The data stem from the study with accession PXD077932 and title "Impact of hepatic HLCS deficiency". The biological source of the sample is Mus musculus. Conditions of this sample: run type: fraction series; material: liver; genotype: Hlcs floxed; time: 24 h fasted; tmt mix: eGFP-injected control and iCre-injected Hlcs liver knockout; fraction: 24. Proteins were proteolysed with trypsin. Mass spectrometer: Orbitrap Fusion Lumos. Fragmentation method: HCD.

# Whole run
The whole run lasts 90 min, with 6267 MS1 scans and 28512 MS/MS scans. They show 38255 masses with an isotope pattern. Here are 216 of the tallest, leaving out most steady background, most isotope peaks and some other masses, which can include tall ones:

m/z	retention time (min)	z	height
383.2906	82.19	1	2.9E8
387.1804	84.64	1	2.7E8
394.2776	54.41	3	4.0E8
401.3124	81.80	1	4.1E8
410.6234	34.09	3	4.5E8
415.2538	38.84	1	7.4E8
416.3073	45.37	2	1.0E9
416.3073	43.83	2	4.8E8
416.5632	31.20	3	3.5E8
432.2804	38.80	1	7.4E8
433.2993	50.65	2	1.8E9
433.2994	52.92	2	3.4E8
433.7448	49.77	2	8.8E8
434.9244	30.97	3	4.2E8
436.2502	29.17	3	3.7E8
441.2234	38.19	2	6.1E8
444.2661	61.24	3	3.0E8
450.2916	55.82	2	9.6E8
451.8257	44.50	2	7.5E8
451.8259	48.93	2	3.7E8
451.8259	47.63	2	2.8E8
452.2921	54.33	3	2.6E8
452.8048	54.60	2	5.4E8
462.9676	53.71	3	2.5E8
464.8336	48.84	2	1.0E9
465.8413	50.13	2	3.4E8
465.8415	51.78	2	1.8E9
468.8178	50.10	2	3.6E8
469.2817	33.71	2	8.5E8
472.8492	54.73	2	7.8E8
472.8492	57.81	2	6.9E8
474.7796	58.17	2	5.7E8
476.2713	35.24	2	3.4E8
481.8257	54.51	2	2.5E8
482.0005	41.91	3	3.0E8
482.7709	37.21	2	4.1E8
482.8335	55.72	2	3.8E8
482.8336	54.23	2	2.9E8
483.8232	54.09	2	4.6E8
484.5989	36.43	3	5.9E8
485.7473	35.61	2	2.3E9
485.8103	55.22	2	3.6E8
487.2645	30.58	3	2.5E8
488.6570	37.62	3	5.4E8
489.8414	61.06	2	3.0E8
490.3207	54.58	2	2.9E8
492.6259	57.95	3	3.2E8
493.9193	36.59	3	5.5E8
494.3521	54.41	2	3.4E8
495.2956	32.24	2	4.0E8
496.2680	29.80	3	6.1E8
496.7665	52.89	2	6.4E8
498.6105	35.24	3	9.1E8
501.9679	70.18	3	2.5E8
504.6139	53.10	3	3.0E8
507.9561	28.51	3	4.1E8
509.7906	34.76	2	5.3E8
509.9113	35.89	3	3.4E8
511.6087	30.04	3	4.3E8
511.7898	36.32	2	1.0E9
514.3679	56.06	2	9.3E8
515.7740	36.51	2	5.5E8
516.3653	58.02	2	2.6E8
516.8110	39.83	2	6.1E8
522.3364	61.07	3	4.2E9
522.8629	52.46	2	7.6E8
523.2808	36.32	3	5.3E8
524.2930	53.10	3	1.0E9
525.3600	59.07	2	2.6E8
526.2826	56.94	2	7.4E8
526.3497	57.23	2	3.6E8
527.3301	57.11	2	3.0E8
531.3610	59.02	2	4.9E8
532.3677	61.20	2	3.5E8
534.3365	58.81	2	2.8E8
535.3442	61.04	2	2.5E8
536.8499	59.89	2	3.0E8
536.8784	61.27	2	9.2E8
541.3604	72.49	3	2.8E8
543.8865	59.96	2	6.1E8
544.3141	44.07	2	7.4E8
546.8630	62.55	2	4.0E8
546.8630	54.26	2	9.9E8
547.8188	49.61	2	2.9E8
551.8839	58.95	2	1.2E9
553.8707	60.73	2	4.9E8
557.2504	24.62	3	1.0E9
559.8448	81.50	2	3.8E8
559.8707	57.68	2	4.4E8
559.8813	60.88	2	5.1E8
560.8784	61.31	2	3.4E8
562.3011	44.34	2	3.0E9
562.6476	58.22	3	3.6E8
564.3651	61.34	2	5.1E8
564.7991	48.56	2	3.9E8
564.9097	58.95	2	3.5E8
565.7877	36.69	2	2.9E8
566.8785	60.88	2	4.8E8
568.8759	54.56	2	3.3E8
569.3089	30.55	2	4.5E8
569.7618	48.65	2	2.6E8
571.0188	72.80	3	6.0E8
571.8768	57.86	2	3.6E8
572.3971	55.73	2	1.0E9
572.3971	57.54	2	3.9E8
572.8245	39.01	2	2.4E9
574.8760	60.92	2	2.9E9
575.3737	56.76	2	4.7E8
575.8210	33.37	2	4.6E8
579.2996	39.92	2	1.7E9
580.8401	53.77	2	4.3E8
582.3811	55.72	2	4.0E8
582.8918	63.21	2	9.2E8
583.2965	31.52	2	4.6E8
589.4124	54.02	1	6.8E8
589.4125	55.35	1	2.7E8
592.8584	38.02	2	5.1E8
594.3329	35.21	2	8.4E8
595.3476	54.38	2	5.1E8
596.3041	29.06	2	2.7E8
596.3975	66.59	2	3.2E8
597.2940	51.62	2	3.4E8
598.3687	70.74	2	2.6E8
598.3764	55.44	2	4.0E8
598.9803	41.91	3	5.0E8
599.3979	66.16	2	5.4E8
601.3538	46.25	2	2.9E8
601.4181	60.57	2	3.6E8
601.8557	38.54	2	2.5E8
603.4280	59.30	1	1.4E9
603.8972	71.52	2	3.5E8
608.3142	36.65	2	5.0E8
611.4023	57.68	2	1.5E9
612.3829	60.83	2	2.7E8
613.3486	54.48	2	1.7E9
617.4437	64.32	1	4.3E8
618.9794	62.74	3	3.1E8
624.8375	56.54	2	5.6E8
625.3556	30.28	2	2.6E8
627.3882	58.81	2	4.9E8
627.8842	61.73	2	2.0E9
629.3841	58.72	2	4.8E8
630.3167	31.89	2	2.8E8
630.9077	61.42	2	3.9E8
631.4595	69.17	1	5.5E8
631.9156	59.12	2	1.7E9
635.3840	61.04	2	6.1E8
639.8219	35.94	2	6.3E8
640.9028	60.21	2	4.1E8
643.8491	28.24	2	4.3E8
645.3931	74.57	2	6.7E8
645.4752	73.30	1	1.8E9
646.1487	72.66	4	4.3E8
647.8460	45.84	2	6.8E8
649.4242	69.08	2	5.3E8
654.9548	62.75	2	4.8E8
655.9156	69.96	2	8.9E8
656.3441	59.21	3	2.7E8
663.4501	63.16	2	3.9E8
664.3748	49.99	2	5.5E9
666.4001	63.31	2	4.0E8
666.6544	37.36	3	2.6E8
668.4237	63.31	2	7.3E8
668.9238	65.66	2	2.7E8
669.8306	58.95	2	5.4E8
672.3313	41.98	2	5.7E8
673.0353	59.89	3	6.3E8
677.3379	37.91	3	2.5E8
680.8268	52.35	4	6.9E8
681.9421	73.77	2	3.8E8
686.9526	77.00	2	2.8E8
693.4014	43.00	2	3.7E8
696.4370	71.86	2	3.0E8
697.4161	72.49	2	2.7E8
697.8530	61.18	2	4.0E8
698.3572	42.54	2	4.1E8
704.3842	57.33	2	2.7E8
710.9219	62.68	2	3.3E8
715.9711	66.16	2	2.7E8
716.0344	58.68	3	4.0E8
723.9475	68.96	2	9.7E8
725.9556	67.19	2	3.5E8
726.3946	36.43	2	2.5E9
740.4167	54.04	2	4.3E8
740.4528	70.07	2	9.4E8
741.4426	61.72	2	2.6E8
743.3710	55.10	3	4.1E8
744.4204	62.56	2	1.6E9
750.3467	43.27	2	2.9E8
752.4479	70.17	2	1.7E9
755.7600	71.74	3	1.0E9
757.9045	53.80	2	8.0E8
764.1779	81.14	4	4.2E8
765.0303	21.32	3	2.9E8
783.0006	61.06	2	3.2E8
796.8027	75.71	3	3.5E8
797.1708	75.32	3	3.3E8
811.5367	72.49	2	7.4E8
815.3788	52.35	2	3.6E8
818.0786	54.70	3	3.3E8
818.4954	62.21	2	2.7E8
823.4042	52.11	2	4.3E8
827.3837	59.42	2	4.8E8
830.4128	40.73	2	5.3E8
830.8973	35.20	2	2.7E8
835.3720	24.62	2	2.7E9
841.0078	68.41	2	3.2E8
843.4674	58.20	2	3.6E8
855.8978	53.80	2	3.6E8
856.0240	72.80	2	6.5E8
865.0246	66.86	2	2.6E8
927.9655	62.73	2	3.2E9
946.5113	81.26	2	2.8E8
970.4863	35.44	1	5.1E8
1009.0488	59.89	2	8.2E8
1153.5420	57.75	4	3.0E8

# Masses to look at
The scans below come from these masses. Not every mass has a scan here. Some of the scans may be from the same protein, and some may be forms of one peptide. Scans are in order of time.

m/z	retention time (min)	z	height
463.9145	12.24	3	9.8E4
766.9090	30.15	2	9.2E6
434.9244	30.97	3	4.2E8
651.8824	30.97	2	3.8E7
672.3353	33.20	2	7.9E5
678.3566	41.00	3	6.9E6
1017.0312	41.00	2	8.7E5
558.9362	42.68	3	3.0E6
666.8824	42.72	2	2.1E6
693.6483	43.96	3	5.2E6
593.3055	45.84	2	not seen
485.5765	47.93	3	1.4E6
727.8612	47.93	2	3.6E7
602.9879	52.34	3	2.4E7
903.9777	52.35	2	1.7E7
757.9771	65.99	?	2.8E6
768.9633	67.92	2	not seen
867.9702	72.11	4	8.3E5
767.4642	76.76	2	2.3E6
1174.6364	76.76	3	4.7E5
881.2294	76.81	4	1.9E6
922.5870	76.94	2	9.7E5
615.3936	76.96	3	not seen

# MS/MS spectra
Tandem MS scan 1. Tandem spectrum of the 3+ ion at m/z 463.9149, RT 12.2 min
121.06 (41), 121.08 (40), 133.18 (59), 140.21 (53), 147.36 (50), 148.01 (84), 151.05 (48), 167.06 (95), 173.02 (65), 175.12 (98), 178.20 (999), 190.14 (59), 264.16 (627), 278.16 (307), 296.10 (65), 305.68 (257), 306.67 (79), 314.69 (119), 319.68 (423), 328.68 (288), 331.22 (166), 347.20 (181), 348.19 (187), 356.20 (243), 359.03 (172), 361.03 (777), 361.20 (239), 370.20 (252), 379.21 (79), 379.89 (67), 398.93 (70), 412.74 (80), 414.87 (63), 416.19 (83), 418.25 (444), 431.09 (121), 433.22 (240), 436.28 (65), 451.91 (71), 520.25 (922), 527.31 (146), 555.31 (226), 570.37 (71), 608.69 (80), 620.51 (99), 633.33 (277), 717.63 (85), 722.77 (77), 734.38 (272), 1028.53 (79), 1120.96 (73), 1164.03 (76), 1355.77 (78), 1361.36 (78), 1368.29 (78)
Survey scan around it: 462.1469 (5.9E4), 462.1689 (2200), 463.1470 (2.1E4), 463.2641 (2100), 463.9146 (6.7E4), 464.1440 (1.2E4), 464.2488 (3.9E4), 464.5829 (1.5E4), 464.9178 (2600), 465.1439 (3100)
Call: [TMT6plex]-TSHTTISGGGSR, probability 99%
Source protein: Keratin, type II cytoskeletal 1 (KRT1, P04264, Homo sapiens) (or a close relative), a common contaminant
Explained peaks:
mz,ion
175.12,y1
433.22,y5
520.25,y6
633.33,y7
734.38,y8
331.22,b1
418.25,b2
555.31,b3
278.16,b3++
328.68,b4++
379.21,b5++
416.19,y5-NH3
319.68,b4-H2O++
370.20,b5-H2O++
527.31,a3

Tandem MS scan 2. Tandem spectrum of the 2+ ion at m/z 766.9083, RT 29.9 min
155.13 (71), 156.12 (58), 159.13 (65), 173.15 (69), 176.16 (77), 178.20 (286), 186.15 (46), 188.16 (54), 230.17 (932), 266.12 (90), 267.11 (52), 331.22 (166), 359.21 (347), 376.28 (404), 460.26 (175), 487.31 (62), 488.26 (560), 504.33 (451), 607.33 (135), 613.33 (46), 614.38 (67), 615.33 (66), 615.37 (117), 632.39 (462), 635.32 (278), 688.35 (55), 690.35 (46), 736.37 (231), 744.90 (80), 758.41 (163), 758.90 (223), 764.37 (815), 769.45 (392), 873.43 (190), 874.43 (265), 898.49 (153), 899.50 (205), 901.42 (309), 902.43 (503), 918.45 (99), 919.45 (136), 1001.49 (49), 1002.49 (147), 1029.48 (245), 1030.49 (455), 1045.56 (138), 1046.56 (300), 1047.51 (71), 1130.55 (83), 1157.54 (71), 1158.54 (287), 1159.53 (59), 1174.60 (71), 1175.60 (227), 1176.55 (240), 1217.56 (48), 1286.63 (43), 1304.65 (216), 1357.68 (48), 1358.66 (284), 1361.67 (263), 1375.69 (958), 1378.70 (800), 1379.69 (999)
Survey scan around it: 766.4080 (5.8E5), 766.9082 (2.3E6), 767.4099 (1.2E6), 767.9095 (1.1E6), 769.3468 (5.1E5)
Call: [TMT6plex]-EEFEHQQK[TMT6plex], probability 99%
Source protein: Heat shock cognate 71 kDa protein (Hspa8, P63017)
Explained peaks:
mz,ion
376.28,y1
504.33,y2
632.39,y3
769.45,y4
898.49,y5
1045.56,y6
1174.60,y7
359.21,b1
488.26,b2
635.32,b3
764.37,b4
901.42,b5
1029.48,b6
1157.54,b7
487.31,y2-NH3
614.38,y3-H2O
615.37,y3-NH3
331.22,a1
460.26,a2
607.33,a3
736.37,a4
873.43,a5
1001.49,a6
230.17,cleaved tag

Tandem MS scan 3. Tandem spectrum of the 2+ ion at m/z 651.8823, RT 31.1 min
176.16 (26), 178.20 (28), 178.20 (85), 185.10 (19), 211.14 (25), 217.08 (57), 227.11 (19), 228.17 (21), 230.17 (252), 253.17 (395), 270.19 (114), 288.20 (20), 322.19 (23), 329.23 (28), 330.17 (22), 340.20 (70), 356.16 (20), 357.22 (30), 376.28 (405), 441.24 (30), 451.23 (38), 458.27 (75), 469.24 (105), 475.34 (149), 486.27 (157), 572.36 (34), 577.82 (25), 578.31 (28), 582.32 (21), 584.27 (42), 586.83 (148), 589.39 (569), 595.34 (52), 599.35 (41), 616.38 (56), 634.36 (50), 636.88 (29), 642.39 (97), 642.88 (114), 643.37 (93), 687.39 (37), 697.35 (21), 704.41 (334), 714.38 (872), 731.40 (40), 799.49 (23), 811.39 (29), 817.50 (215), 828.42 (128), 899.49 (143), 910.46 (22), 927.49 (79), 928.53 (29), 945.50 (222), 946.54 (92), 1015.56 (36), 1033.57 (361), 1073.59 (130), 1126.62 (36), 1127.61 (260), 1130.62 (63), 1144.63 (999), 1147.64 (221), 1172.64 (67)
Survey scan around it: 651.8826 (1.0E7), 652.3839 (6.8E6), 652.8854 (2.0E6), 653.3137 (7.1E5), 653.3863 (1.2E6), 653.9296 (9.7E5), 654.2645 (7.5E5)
Call: LRSEIDNVK[TMT6plex], probability 99%
Source protein: Keratin, type II cytoskeletal 1 (KRT1, P04264, Homo sapiens) (or a close relative), a common contaminant
Explained peaks:
mz,ion
376.28,y1
475.34,y2
589.39,y3
704.41,y4
817.50,y5
946.54,y6
1033.57,y7
595.34,y8++
270.19,b2
357.22,b3
486.27,b4
599.35,b5
714.38,b6
828.42,b7
927.49,b8
572.36,y3-NH3
687.39,y4-NH3
799.49,y5-H2O
928.53,y6-H2O
1015.56,y7-H2O
1172.64,y8-NH3
586.83,y8-NH3++
253.17,b2-NH3
340.20,b3-NH3
469.24,b4-NH3
582.32,b5-NH3
697.35,b6-NH3
811.39,b7-NH3
910.46,b8-NH3
329.23,a3
458.27,a4
899.49,a8
642.88,precursor-H2O++
643.37,precursor-NH3++
217.08,SE internal
330.17,SEI internal
230.17,cleaved tag

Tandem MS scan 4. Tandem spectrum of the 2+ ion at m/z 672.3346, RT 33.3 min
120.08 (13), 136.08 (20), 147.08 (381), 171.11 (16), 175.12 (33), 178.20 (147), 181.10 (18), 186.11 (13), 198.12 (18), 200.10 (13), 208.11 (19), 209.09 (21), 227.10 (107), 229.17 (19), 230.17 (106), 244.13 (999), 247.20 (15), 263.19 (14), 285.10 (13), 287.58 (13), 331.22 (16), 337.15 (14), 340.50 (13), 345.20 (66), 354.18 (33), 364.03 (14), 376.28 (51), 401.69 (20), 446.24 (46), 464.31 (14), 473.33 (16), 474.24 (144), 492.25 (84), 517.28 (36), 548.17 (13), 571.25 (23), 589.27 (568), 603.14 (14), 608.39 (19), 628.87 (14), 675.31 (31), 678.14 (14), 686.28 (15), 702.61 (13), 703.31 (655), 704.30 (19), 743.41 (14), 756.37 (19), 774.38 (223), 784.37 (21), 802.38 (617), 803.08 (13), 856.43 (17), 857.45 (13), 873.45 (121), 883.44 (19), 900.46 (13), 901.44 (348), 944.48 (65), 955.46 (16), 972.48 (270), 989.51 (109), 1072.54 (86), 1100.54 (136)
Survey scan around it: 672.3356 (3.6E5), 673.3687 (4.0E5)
Call: [TMT6plex]-DEN[Deamidated]NVVAQPQ, probability 98%
Source protein: Zinc-alpha-2-glycoprotein (Azgp1, Q64726)
Explained peaks:
mz,ion
147.08,y1
244.13,y2
345.20,b1
474.24,b2
589.27,b3
703.31,b4
802.38,b5
901.44,b6
972.48,b7
1100.54,b8
227.10,y2-NH3
354.18,y3-H2O
571.25,b3-H2O
686.28,b4-NH3
784.37,b5-H2O
883.44,b6-H2O
955.46,b7-NH3
446.24,a2
675.31,a4
774.38,a5
873.45,a6
944.48,a7
1072.54,a8
171.11,VA internal
200.10,AQ internal
230.17,cleaved tag

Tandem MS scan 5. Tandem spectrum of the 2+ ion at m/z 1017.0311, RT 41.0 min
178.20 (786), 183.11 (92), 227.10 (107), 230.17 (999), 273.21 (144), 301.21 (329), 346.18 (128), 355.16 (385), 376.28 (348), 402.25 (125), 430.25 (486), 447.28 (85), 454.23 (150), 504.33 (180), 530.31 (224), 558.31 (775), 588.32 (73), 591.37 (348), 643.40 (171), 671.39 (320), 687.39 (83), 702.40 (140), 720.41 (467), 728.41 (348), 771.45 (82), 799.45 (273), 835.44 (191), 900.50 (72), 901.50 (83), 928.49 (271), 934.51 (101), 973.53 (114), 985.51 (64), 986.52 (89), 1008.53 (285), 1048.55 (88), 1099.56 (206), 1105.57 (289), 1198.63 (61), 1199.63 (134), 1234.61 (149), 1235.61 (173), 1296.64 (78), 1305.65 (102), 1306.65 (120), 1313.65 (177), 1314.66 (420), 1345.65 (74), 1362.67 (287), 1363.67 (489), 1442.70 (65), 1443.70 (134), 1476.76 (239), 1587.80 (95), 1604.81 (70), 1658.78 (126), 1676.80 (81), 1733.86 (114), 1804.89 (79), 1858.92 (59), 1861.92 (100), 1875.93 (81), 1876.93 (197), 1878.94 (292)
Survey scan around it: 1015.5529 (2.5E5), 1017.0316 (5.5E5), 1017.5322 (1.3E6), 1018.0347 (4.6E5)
Call: [TMT6plex]-AEQLGAEGNVDESQK[TMT6plex], probability 99%
Source protein: Putative RNA-binding protein Luc7-like 1 (Luc7l, Q9CYI4)
Explained peaks:
mz,ion
376.28,y1
504.33,y2
591.37,y3
720.41,y4
835.44,y5
934.51,y6
1048.55,y7
1105.57,y8
1234.61,y9
1305.65,y10
1362.67,y11
301.21,b1
430.25,b2
558.31,b3
671.39,b4
728.41,b5
799.45,b6
928.49,b7
985.51,b8
1099.56,b9
1198.63,b10
1313.65,b11
1442.70,b12
702.40,y4-H2O
1345.65,y11-NH3
1296.64,b11-NH3
273.21,a1
402.25,a2
530.31,a3
643.40,a4
771.45,a6
900.50,a7
1008.53,precursor-NH3++
230.17,cleaved tag
1235.61,y9 iso1
1306.65,y10 iso1

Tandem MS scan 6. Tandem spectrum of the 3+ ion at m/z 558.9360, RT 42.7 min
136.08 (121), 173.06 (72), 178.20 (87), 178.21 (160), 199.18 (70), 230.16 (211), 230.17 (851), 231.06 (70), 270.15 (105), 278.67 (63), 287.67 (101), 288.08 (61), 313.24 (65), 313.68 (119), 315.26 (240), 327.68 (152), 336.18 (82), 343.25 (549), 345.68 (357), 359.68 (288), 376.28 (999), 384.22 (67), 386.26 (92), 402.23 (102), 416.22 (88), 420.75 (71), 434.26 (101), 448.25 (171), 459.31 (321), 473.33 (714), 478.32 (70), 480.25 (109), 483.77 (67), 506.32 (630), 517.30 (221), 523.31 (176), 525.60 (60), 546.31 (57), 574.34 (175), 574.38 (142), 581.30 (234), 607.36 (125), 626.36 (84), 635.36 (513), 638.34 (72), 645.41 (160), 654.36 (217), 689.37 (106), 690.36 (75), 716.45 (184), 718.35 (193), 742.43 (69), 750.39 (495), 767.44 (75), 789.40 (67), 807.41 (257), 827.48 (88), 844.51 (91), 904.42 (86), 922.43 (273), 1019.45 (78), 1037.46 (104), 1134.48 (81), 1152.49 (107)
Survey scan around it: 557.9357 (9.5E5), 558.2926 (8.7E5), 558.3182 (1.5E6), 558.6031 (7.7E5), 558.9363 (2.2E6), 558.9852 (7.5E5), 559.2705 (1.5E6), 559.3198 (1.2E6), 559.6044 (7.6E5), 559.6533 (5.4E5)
Call: [TMT6plex]-IYEDGDDDM[Oxidation]K[TMT6plex], probability 99%
Source protein: Calcyclin-binding protein (Cacybp, Q9CXW3)
Explained peaks:
mz,ion
376.28,y1
523.31,y2
638.34,y3
343.25,b1
506.32,b2
635.36,b3
750.39,b4
807.41,b5
922.43,b6
1037.46,b7
1152.49,b8
459.31,y2-CH4SO
574.34,y3-CH4SO
689.37,y4-CH4SO
789.40,b5-H2O
904.42,b6-H2O
1019.45,b7-H2O
1134.48,b8-H2O
315.26,a1
478.32,a2
607.36,a3
173.06,DG internal
231.06,DD internal
288.08,DGD internal
136.08,immonium Y
230.17,cleaved tag

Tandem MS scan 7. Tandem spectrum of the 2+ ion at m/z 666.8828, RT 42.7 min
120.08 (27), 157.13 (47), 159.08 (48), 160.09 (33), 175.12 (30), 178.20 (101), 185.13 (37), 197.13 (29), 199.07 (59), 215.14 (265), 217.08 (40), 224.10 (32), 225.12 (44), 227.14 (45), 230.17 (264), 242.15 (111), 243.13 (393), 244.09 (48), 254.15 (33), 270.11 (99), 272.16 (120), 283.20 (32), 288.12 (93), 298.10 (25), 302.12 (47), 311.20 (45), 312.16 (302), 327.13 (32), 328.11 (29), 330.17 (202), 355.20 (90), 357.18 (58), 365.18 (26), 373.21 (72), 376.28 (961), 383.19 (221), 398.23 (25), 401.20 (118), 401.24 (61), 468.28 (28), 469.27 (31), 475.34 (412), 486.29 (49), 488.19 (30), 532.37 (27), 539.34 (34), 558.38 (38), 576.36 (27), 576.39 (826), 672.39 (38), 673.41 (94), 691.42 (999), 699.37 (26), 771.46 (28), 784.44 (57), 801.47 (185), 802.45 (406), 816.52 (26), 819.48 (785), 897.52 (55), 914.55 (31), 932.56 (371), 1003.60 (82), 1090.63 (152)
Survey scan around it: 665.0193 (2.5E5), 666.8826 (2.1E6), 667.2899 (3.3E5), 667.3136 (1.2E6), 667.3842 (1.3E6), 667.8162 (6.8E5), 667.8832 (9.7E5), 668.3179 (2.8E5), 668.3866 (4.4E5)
Call: LESALQDTVK[TMT6plex], probability 99%
Source protein: Inhibitor of nuclear factor kappa-B kinase subunit beta (Ikbkb, O88351)
Explained peaks:
mz,ion
376.28,y1
475.34,y2
576.39,y3
691.42,y4
819.48,y5
932.56,y6
1003.60,y7
1090.63,y8
243.13,b2
330.17,b3
401.20,b4
558.38,y3-H2O
673.41,y4-H2O
801.47,y5-H2O
802.45,y5-NH3
401.24,y5-H2O++
914.55,y6-H2O
225.12,b2-H2O
312.16,b3-H2O
383.19,b4-H2O
215.14,a2
373.21,a4
157.13,AL-CO internal
159.08,SA internal
185.13,AL internal
199.07,ES-H2O internal
217.08,ES internal
242.15,LQ internal
244.09,QD internal
254.15,SAL-H2O internal
270.11,ESA-H2O internal
272.16,SAL internal
288.12,ESA internal
357.18,LQD internal
230.17,cleaved tag

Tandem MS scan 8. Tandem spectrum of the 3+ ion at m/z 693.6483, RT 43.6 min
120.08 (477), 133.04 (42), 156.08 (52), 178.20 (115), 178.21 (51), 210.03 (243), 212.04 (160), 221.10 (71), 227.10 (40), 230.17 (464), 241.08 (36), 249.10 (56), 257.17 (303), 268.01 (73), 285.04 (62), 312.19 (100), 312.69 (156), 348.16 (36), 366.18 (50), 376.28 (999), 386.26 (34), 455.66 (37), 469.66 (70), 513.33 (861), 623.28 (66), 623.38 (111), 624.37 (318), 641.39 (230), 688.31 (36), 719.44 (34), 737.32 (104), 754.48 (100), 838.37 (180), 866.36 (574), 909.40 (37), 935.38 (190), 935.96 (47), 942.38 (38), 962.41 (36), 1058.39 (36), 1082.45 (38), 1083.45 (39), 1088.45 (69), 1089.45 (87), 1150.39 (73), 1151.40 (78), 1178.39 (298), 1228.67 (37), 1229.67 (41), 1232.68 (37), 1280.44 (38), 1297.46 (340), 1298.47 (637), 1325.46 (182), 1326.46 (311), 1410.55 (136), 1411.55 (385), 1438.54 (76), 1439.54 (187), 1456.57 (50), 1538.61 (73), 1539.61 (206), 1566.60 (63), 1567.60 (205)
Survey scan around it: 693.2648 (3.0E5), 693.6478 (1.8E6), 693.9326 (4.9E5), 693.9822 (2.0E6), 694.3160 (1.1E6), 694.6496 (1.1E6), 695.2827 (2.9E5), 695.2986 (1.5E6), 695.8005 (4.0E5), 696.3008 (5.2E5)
Call: none found

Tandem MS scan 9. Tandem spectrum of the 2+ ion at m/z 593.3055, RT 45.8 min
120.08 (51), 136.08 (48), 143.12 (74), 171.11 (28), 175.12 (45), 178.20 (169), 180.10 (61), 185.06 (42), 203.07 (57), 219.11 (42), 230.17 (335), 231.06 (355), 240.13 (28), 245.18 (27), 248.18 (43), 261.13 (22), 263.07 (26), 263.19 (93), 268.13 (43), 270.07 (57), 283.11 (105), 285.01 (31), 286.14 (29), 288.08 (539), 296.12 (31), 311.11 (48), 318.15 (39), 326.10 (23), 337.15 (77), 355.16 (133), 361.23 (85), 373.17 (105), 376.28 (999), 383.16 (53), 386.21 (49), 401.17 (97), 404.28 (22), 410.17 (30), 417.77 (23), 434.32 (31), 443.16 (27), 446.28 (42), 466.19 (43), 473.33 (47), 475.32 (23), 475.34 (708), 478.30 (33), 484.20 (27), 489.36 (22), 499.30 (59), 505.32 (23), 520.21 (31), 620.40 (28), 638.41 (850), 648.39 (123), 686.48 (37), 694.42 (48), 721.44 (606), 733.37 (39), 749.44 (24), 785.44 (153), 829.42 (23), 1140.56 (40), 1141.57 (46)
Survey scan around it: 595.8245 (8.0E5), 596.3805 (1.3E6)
Call: DDGLM[Oxidation]YVK[TMT6plex], probability 99%
Source protein: Arylacetamide deacetylase (Aadac, Q99PG0)
Explained peaks:
mz,ion
376.28,y1
475.34,y2
638.41,y3
785.44,y4
231.06,b2
288.08,b3
401.17,b4
620.40,y3-H2O
721.44,y4-CH4SO
270.07,b3-H2O
383.16,b4-H2O
484.20,b5-CH4SO
203.07,a2
373.17,a4
143.12,GL-CO internal
171.11,GL internal
261.13,LM[Oxidation] internal
283.11,M[Oxidation]Y-CO internal
286.14,DGL internal
311.11,M[Oxidation]Y internal
318.15,GLM[Oxidation] internal
410.17,M[Oxidation]YV internal
136.08,immonium Y
230.17,cleaved tag

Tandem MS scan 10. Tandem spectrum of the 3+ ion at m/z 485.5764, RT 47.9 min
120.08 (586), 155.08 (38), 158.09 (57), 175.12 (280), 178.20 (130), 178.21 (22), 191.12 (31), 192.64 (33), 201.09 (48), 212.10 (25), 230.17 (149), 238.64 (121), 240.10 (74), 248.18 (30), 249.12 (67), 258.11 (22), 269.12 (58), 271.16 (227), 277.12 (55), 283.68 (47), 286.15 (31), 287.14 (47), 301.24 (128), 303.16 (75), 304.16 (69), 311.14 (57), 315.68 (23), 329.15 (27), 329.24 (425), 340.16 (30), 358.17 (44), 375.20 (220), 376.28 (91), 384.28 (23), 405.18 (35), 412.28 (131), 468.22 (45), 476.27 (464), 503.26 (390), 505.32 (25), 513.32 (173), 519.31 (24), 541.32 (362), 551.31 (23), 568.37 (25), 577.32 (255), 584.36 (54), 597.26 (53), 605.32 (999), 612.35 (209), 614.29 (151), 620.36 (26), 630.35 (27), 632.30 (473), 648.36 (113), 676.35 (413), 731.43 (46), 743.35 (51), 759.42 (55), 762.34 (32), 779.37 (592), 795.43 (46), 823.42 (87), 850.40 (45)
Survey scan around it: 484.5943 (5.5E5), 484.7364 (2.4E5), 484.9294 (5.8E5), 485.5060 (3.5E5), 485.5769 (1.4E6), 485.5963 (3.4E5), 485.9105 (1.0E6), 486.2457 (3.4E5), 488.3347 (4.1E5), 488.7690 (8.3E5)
Call: [TMT6plex]-VM[Oxidation]EAFEQAER, probability 99%
Source protein: 2-oxoisovalerate dehydrogenase subunit alpha, mitochondrial (Bckdha, P50136)
Explained peaks:
mz,ion
175.12,y1
304.16,y2
375.20,y3
503.26,y4
632.30,y5
779.37,y6
850.40,y7
329.24,b1
476.27,b2
605.32,b3
676.35,b4
823.42,b5
158.09,y1-NH3
286.15,y2-H2O
287.14,y2-NH3
358.17,y3-NH3
614.29,y5-H2O
762.34,y6-NH3
412.28,b2-CH4SO
541.32,b3-CH4SO
612.35,b4-CH4SO
759.42,b5-CH4SO
301.24,a1
577.32,a3
648.36,a4
795.43,a5
201.09,EA internal
240.10,EQ-H2O internal
249.12,FE-CO internal
258.11,EQ internal
277.12,FE internal
311.14,EQA-H2O internal
329.15,EQA internal
405.18,FEQ internal
120.08,immonium F
230.17,cleaved tag

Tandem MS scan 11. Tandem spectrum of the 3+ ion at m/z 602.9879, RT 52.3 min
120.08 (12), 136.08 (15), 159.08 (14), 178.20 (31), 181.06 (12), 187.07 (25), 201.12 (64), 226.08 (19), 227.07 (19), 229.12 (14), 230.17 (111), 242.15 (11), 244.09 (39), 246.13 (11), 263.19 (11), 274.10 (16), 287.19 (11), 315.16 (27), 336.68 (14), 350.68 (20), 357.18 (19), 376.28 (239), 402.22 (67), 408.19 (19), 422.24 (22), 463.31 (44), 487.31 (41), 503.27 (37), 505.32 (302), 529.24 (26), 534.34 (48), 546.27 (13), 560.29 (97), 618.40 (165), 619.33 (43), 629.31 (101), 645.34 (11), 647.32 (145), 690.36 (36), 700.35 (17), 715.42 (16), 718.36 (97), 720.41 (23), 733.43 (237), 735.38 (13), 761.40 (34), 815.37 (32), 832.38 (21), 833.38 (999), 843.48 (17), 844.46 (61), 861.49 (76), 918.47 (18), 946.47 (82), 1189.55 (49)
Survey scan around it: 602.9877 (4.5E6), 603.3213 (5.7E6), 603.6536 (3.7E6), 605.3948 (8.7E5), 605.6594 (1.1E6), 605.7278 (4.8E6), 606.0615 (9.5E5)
Call: [TMT6plex]-GDTGSADIQDLEK[TMT6plex], probability 99%
Source protein: Signal recognition particle receptor subunit beta (Srprb, P47758)
Explained peaks:
mz,ion
376.28,y1
505.32,y2
618.40,y3
733.43,y4
861.49,y5
287.19,b1
402.22,b2
503.27,b3
560.29,b4
647.32,b5
718.36,b6
833.38,b7
946.47,b8
1189.55,b10
487.31,y2-H2O
715.42,y4-H2O
843.48,y5-H2O
844.46,y5-NH3
422.24,y5-H2O++
629.31,b5-H2O
700.35,b6-H2O
815.37,b7-H2O
619.33,a5
690.36,a6
918.47,a8
159.08,TG internal
187.07,AD internal
201.12,DI-CO internal
229.12,DI internal
242.15,IQ internal
244.09,QD internal
274.10,DTG internal
357.18,DIQ internal
230.17,cleaved tag

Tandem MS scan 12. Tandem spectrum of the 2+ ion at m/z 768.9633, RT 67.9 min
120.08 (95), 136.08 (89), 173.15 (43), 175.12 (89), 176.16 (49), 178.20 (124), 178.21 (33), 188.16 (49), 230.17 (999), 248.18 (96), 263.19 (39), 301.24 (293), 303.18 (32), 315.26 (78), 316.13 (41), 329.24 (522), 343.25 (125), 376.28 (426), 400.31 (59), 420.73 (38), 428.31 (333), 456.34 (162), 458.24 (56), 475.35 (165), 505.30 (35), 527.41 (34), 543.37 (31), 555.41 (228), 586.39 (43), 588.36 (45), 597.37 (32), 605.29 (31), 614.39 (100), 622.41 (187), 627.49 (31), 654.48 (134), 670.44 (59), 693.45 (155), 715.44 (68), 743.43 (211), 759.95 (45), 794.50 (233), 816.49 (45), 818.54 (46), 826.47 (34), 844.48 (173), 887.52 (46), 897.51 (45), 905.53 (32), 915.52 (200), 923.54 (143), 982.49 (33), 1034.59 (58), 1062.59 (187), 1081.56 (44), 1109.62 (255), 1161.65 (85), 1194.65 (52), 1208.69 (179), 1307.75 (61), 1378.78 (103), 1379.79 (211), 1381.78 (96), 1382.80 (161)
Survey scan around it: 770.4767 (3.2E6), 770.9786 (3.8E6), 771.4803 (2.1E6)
Call: [TMT6plex]-VVWETAFVK[TMT6plex], probability 99%
Source protein: Arylacetamide deacetylase (Aadac, Q99PG0)
Explained peaks:
mz,ion
376.28,y1
475.35,y2
622.41,y3
693.45,y4
794.50,y5
923.54,y6
1109.62,y7
1208.69,y8
329.24,b1
428.31,b2
614.39,b3
743.43,b4
844.48,b5
915.52,b6
1062.59,b7
1161.65,b8
905.53,y6-H2O
826.47,b5-H2O
897.51,b6-H2O
301.24,a1
400.31,a2
586.39,a3
715.44,a4
816.49,a5
887.52,a6
1034.59,a7
316.13,WE internal
120.08,immonium F
230.17,cleaved tag

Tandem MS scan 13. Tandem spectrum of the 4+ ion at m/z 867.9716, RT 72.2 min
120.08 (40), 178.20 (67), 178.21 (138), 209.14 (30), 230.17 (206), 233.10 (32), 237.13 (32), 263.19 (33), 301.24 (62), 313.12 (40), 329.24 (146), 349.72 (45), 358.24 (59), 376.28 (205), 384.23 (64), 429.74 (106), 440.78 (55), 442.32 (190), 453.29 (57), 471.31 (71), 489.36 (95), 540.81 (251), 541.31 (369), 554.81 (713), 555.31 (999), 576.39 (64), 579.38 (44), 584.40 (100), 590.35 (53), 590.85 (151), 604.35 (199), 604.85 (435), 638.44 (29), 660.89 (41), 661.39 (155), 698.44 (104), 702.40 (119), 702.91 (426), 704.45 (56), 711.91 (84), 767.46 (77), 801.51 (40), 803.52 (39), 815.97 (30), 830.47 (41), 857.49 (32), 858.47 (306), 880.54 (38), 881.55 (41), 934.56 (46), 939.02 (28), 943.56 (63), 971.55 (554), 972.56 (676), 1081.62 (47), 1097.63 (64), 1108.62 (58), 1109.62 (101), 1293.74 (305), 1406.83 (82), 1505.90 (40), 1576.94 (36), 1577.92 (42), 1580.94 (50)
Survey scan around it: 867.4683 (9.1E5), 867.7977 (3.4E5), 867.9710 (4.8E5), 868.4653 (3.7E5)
Call: [TMT6plex]-LVHVLNMVTGTVHTYPVTEDESLQSLK[TMT6plex], probability 85%; alternatively other, probability 15%
Source protein: Inhibitor of nuclear factor kappa-B kinase subunit beta (Ikbkb, O88351)
Explained peaks:
mz,ion
376.28,y1
489.36,y2
576.39,y3
704.45,y4
442.32,b2
579.38,b3
453.29,b6++
1293.74,b10
815.97,b13++
857.49,b14-H2O++
939.02,b15-H2O++
230.17,cleaved tag

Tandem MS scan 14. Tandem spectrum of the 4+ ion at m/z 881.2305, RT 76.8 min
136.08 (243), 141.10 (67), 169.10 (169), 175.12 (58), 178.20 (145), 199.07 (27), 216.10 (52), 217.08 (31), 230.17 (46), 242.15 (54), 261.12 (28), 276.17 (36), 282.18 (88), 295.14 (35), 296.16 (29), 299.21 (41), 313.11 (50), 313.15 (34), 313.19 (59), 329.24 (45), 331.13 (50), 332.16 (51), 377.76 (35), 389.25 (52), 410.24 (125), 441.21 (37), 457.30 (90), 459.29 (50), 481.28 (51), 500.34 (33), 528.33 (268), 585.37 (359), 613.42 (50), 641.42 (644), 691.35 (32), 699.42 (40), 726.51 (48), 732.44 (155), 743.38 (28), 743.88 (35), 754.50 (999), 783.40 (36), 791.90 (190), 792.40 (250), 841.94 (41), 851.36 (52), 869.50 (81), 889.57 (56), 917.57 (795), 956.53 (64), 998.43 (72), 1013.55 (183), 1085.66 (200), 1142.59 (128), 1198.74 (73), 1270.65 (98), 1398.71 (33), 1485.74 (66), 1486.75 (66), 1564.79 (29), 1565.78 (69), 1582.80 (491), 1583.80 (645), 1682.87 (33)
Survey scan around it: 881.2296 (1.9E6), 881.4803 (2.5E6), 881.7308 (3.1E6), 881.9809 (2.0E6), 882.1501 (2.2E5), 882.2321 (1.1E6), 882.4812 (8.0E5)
Call: [TMT6plex]-VQALIYPALQALDTNVPSQQEGSHFPVLTR, probability 99%
Source protein: Arylacetamide deacetylase (Aadac, Q99PG0)
Explained peaks:
mz,ion
175.12,y1
276.17,y2
389.25,y3
585.37,y5
732.44,y6
869.50,y7
956.53,y8
1013.55,y9
1142.59,y10
1270.65,y11
1398.71,y12
1485.74,y13
743.38,y13++
1582.80,y14
791.90,y14++
329.24,b1
457.30,b2
528.33,b3
641.42,b4
754.50,b5
917.57,b6
1085.66,b8
1198.74,b9
691.35,y12-NH3++
1564.79,y14-H2O
1565.78,y14-NH3
783.40,y14-NH3++
500.34,a3
613.42,a4
726.51,a5
889.57,a6
141.10,PA-CO internal
169.10,PA internal
199.07,DT-H2O internal
216.10,TN internal
217.08,DT internal
242.15,LQ internal
261.12,YP internal
282.18,PAL internal
295.14,PSQ-H2O internal
313.11,DTN-H2O internal
313.15,PSQ internal
313.19,QAL internal
331.13,DTN internal
332.16,YPA internal
410.24,PALQ internal
441.21,PSQQ internal
481.28,PALQA internal
136.08,immonium Y
230.17,cleaved tag
743.88,y13++ iso1
792.40,y14++ iso1
1486.75,y13 iso1
1583.80,y14 iso1

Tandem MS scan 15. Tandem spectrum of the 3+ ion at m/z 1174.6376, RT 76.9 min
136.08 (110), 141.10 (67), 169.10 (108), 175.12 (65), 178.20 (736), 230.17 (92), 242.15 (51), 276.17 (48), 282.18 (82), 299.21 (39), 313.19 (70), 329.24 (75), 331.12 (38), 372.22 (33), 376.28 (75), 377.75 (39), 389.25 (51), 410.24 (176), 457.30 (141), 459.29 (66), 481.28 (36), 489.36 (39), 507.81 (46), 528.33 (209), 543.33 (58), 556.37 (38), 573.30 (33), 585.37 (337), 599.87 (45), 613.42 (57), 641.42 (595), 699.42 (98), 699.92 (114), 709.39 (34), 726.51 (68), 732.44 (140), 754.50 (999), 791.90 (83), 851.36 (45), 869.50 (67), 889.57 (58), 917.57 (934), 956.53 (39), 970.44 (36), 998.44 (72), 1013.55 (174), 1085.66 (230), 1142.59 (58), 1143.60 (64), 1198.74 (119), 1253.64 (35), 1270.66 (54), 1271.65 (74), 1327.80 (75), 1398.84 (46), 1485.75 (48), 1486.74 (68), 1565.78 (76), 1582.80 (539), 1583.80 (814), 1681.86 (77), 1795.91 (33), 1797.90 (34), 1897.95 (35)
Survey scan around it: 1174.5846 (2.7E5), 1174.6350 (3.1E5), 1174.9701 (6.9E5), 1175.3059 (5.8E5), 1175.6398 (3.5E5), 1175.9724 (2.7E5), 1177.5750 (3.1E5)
Same neutral mass as scan 14, in a different charge state and at about the same time. Shared peaks include that scan's y7, y8, y9, y10, y11, y13, y14 and y14++.
Call: [TMT6plex]-VQALIYPALQALDTNVPSQQEGSHFPVLTR, probability 99%
Source protein: Arylacetamide deacetylase (Aadac, Q99PG0)
Explained peaks:
mz,ion
175.12,y1
276.17,y2
389.25,y3
585.37,y5
732.44,y6
869.50,y7
956.53,y8
1013.55,y9
1142.59,y10
1270.66,y11
1485.75,y13
1582.80,y14
791.90,y14++
1681.86,y15
1795.91,y16
329.24,b1
457.30,b2
528.33,b3
641.42,b4
754.50,b5
917.57,b6
1085.66,b8
1198.74,b9
372.22,y3-NH3
1253.64,y11-NH3
1565.78,y14-NH3
613.42,a4
726.51,a5
889.57,a6
141.10,PA-CO internal
169.10,PA internal
242.15,LQ internal
282.18,PAL internal
313.19,QAL internal
331.12,DTN internal
410.24,PALQ internal
481.28,PALQA internal
136.08,immonium Y
230.17,cleaved tag
1143.60,y10 iso1
1271.65,y11 iso1
1486.74,y13 iso1
1583.80,y14 iso1

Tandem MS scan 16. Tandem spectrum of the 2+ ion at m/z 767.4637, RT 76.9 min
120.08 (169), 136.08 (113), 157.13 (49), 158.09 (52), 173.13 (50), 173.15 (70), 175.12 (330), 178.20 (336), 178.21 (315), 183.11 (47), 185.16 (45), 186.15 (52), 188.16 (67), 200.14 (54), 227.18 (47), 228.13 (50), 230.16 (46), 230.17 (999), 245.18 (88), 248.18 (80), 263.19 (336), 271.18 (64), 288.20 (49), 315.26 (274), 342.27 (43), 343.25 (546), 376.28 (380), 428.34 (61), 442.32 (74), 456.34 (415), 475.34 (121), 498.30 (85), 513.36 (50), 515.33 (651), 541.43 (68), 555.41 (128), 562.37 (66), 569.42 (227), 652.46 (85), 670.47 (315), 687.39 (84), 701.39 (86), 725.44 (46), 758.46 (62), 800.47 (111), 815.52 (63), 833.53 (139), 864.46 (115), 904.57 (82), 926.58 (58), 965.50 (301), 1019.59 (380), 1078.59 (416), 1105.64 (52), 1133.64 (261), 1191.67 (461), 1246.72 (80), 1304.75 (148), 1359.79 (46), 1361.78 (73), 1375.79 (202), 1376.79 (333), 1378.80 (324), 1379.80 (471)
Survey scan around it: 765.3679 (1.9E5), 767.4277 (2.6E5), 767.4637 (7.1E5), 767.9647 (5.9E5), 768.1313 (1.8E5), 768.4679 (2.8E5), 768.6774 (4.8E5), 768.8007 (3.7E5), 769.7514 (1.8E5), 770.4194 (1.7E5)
Call: [TMT6plex]-LLLTYADNILR, probability 99%
Source protein: Peptide-N(4)-(N-acetyl-beta-glucosaminyl)asparagine amidase (Ngly1, Q9JI78)
Explained peaks:
mz,ion
175.12,y1
288.20,y2
515.33,y4
701.39,y6
864.46,y7
965.50,y8
1078.59,y9
1191.67,y10
343.25,b1
456.34,b2
569.42,b3
670.47,b4
833.53,b5
904.57,b6
1019.59,b7
1133.64,b8
1246.72,b9
158.09,y1-NH3
271.18,y2-NH3
498.30,y4-NH3
652.46,b4-H2O
815.52,b5-H2O
315.26,a1
428.34,a2
541.43,a3
1105.64,a8
758.46,precursor-H2O++
200.14,NI-CO internal
227.18,LL internal
228.13,NI internal
136.08,immonium Y
230.17,cleaved tag

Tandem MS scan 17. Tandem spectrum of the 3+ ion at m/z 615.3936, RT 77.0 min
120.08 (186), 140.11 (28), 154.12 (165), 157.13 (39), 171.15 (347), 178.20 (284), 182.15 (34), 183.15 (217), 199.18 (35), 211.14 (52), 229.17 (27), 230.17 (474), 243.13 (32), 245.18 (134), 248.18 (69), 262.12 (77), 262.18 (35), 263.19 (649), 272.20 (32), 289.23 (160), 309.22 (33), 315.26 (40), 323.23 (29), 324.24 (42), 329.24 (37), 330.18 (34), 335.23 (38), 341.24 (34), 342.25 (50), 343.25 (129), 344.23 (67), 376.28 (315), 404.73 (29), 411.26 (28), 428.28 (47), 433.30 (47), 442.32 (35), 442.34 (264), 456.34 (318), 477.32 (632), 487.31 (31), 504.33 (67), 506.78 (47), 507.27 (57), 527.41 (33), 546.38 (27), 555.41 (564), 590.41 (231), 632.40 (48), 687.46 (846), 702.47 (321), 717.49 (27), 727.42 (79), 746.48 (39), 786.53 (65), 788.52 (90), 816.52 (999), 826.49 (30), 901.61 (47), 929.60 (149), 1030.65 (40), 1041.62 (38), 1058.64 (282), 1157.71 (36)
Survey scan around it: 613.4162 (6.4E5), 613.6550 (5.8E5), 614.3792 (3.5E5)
Call: [TMT6plex]-ILVFNIEVPITK[TMT6plex], probability 99%
Source protein: HBS1-like protein (Hbs1l, Q69ZS7)
Explained peaks:
mz,ion
376.28,y1
477.32,y2
590.41,y3
687.46,y4
344.23,y4++
786.53,y5
343.25,b1
456.34,b2
555.41,b3
702.47,b4
816.52,b5
929.60,b6
1058.64,b7
1157.71,b8
335.23,y4-H2O++
1041.62,b7-NH3
315.26,a1
527.41,a3
788.52,a5
901.61,a6
1030.65,a7
183.15,PI-CO internal
211.14,PI internal
243.13,IE internal
262.12,FN internal
120.08,immonium F
230.17,cleaved tag

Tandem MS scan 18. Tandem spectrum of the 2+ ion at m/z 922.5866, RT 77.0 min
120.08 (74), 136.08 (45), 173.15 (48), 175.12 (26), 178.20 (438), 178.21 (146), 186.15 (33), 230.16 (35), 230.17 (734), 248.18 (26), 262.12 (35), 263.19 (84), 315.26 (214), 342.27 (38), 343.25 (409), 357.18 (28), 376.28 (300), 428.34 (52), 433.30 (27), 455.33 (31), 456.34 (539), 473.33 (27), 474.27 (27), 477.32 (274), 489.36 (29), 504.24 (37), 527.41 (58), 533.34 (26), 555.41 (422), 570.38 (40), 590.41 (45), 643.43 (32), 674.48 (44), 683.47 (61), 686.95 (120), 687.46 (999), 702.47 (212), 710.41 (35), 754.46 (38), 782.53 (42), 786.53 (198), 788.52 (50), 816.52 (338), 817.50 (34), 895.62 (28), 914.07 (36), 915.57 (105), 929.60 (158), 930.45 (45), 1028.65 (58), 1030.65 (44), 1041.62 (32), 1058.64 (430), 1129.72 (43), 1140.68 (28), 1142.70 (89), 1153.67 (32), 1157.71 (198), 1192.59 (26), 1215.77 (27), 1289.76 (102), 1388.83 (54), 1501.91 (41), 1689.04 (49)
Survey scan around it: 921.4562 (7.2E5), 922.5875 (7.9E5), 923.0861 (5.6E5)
Same neutral mass as scan 17, in a different charge state and at about the same time. The peaks in common include that scan's b6, b7, b8, y1, y2, y3, y4 and y5.
Call: [TMT6plex]-ILVFNIEVPITK[TMT6plex], probability 99%
Source protein: HBS1-like protein (Hbs1l, Q69ZS7)
Explained peaks:
mz,ion
376.28,y1
477.32,y2
590.41,y3
687.46,y4
786.53,y5
915.57,y6
1028.65,y7
1142.70,y8
1289.76,y9
1388.83,y10
1501.91,y11
343.25,b1
456.34,b2
555.41,b3
702.47,b4
816.52,b5
929.60,b6
1058.64,b7
1157.71,b8
1041.62,b7-NH3
1140.68,b8-NH3
315.26,a1
428.34,a2
527.41,a3
674.48,a4
788.52,a5
1030.65,a7
1129.72,a8
914.07,precursor-NH3++
262.12,FN internal
357.18,NIE internal
474.27,LVFN internal
504.24,FNIE internal
120.08,immonium F
230.17,cleaved tag

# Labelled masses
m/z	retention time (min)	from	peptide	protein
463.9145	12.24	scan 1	[TMT6plex]-TSHTTISGGGSR	KRT1 of Homo sapiens (or a close relative), a contaminant
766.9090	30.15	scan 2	[TMT6plex]-EEFEHQQK[TMT6plex]	Hspa8
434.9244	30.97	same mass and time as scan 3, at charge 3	LRSEIDNVK[TMT6plex]	KRT1 of Homo sapiens (or a close relative), a contaminant
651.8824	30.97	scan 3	LRSEIDNVK[TMT6plex]	KRT1 of Homo sapiens (or a close relative), a contaminant
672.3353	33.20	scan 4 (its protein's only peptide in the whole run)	[TMT6plex]-DEN[Deamidated]NVVAQPQ	Azgp1 (rests on one peptide)
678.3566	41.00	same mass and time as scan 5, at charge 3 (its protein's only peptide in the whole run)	[TMT6plex]-AEQLGAEGNVDESQK[TMT6plex]	Luc7l (rests on one peptide)
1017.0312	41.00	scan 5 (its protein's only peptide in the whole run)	[TMT6plex]-AEQLGAEGNVDESQK[TMT6plex]	Luc7l (rests on one peptide)
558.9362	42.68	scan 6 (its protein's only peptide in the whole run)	[TMT6plex]-IYEDGDDDM[Oxidation]K[TMT6plex]	Cacybp (rests on one peptide)
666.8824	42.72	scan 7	LESALQDTVK[TMT6plex]	Ikbkb
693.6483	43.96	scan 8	unknown	-
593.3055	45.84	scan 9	DDGLM[Oxidation]YVK[TMT6plex]	Aadac
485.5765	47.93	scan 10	[TMT6plex]-VM[Oxidation]EAFEQAER	Bckdha
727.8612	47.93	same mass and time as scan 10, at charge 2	[TMT6plex]-VM[Oxidation]EAFEQAER	Bckdha
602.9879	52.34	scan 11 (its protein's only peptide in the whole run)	[TMT6plex]-GDTGSADIQDLEK[TMT6plex]	Srprb (rests on one peptide)
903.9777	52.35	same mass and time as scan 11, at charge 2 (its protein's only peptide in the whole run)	[TMT6plex]-GDTGSADIQDLEK[TMT6plex]	Srprb (rests on one peptide)
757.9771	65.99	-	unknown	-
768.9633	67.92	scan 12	[TMT6plex]-VVWETAFVK[TMT6plex]	Aadac
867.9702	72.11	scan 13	[TMT6plex]-LVHVLNMVTGTVHTYPVTEDESLQSLK[TMT6plex]	Ikbkb
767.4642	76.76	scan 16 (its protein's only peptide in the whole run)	[TMT6plex]-LLLTYADNILR	Ngly1 (rests on one peptide)
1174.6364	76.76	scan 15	[TMT6plex]-VQALIYPALQALDTNVPSQQEGSHFPVLTR	Aadac
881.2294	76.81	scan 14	[TMT6plex]-VQALIYPALQALDTNVPSQQEGSHFPVLTR	Aadac
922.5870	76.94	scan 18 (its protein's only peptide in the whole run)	[TMT6plex]-ILVFNIEVPITK[TMT6plex]	Hbs1l (rests on one peptide)
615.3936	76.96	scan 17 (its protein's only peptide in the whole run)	[TMT6plex]-ILVFNIEVPITK[TMT6plex]	Hbs1l (rests on one peptide)

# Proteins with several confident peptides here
- Scans 1 and 3: 2 peptides of Keratin, type II cytoskeletal 1 (KRT1, P04264, Homo sapiens), a common contaminant. These scans cover residues 408-416 and 507-518 of its 644 residues.
- Scans 7 and 13: 2 peptides of Inhibitor of nuclear factor kappa-B kinase subunit beta (Ikbkb, O88351). These scans cover residues 311-337 and 719-728 of its 757 residues.
- Scans 9, 12, 14 and 15: 3 peptides of Arylacetamide deacetylase (Aadac, Q99PG0). These scans cover residues 32-40, 213-242 and 346-353 of its 398 residues.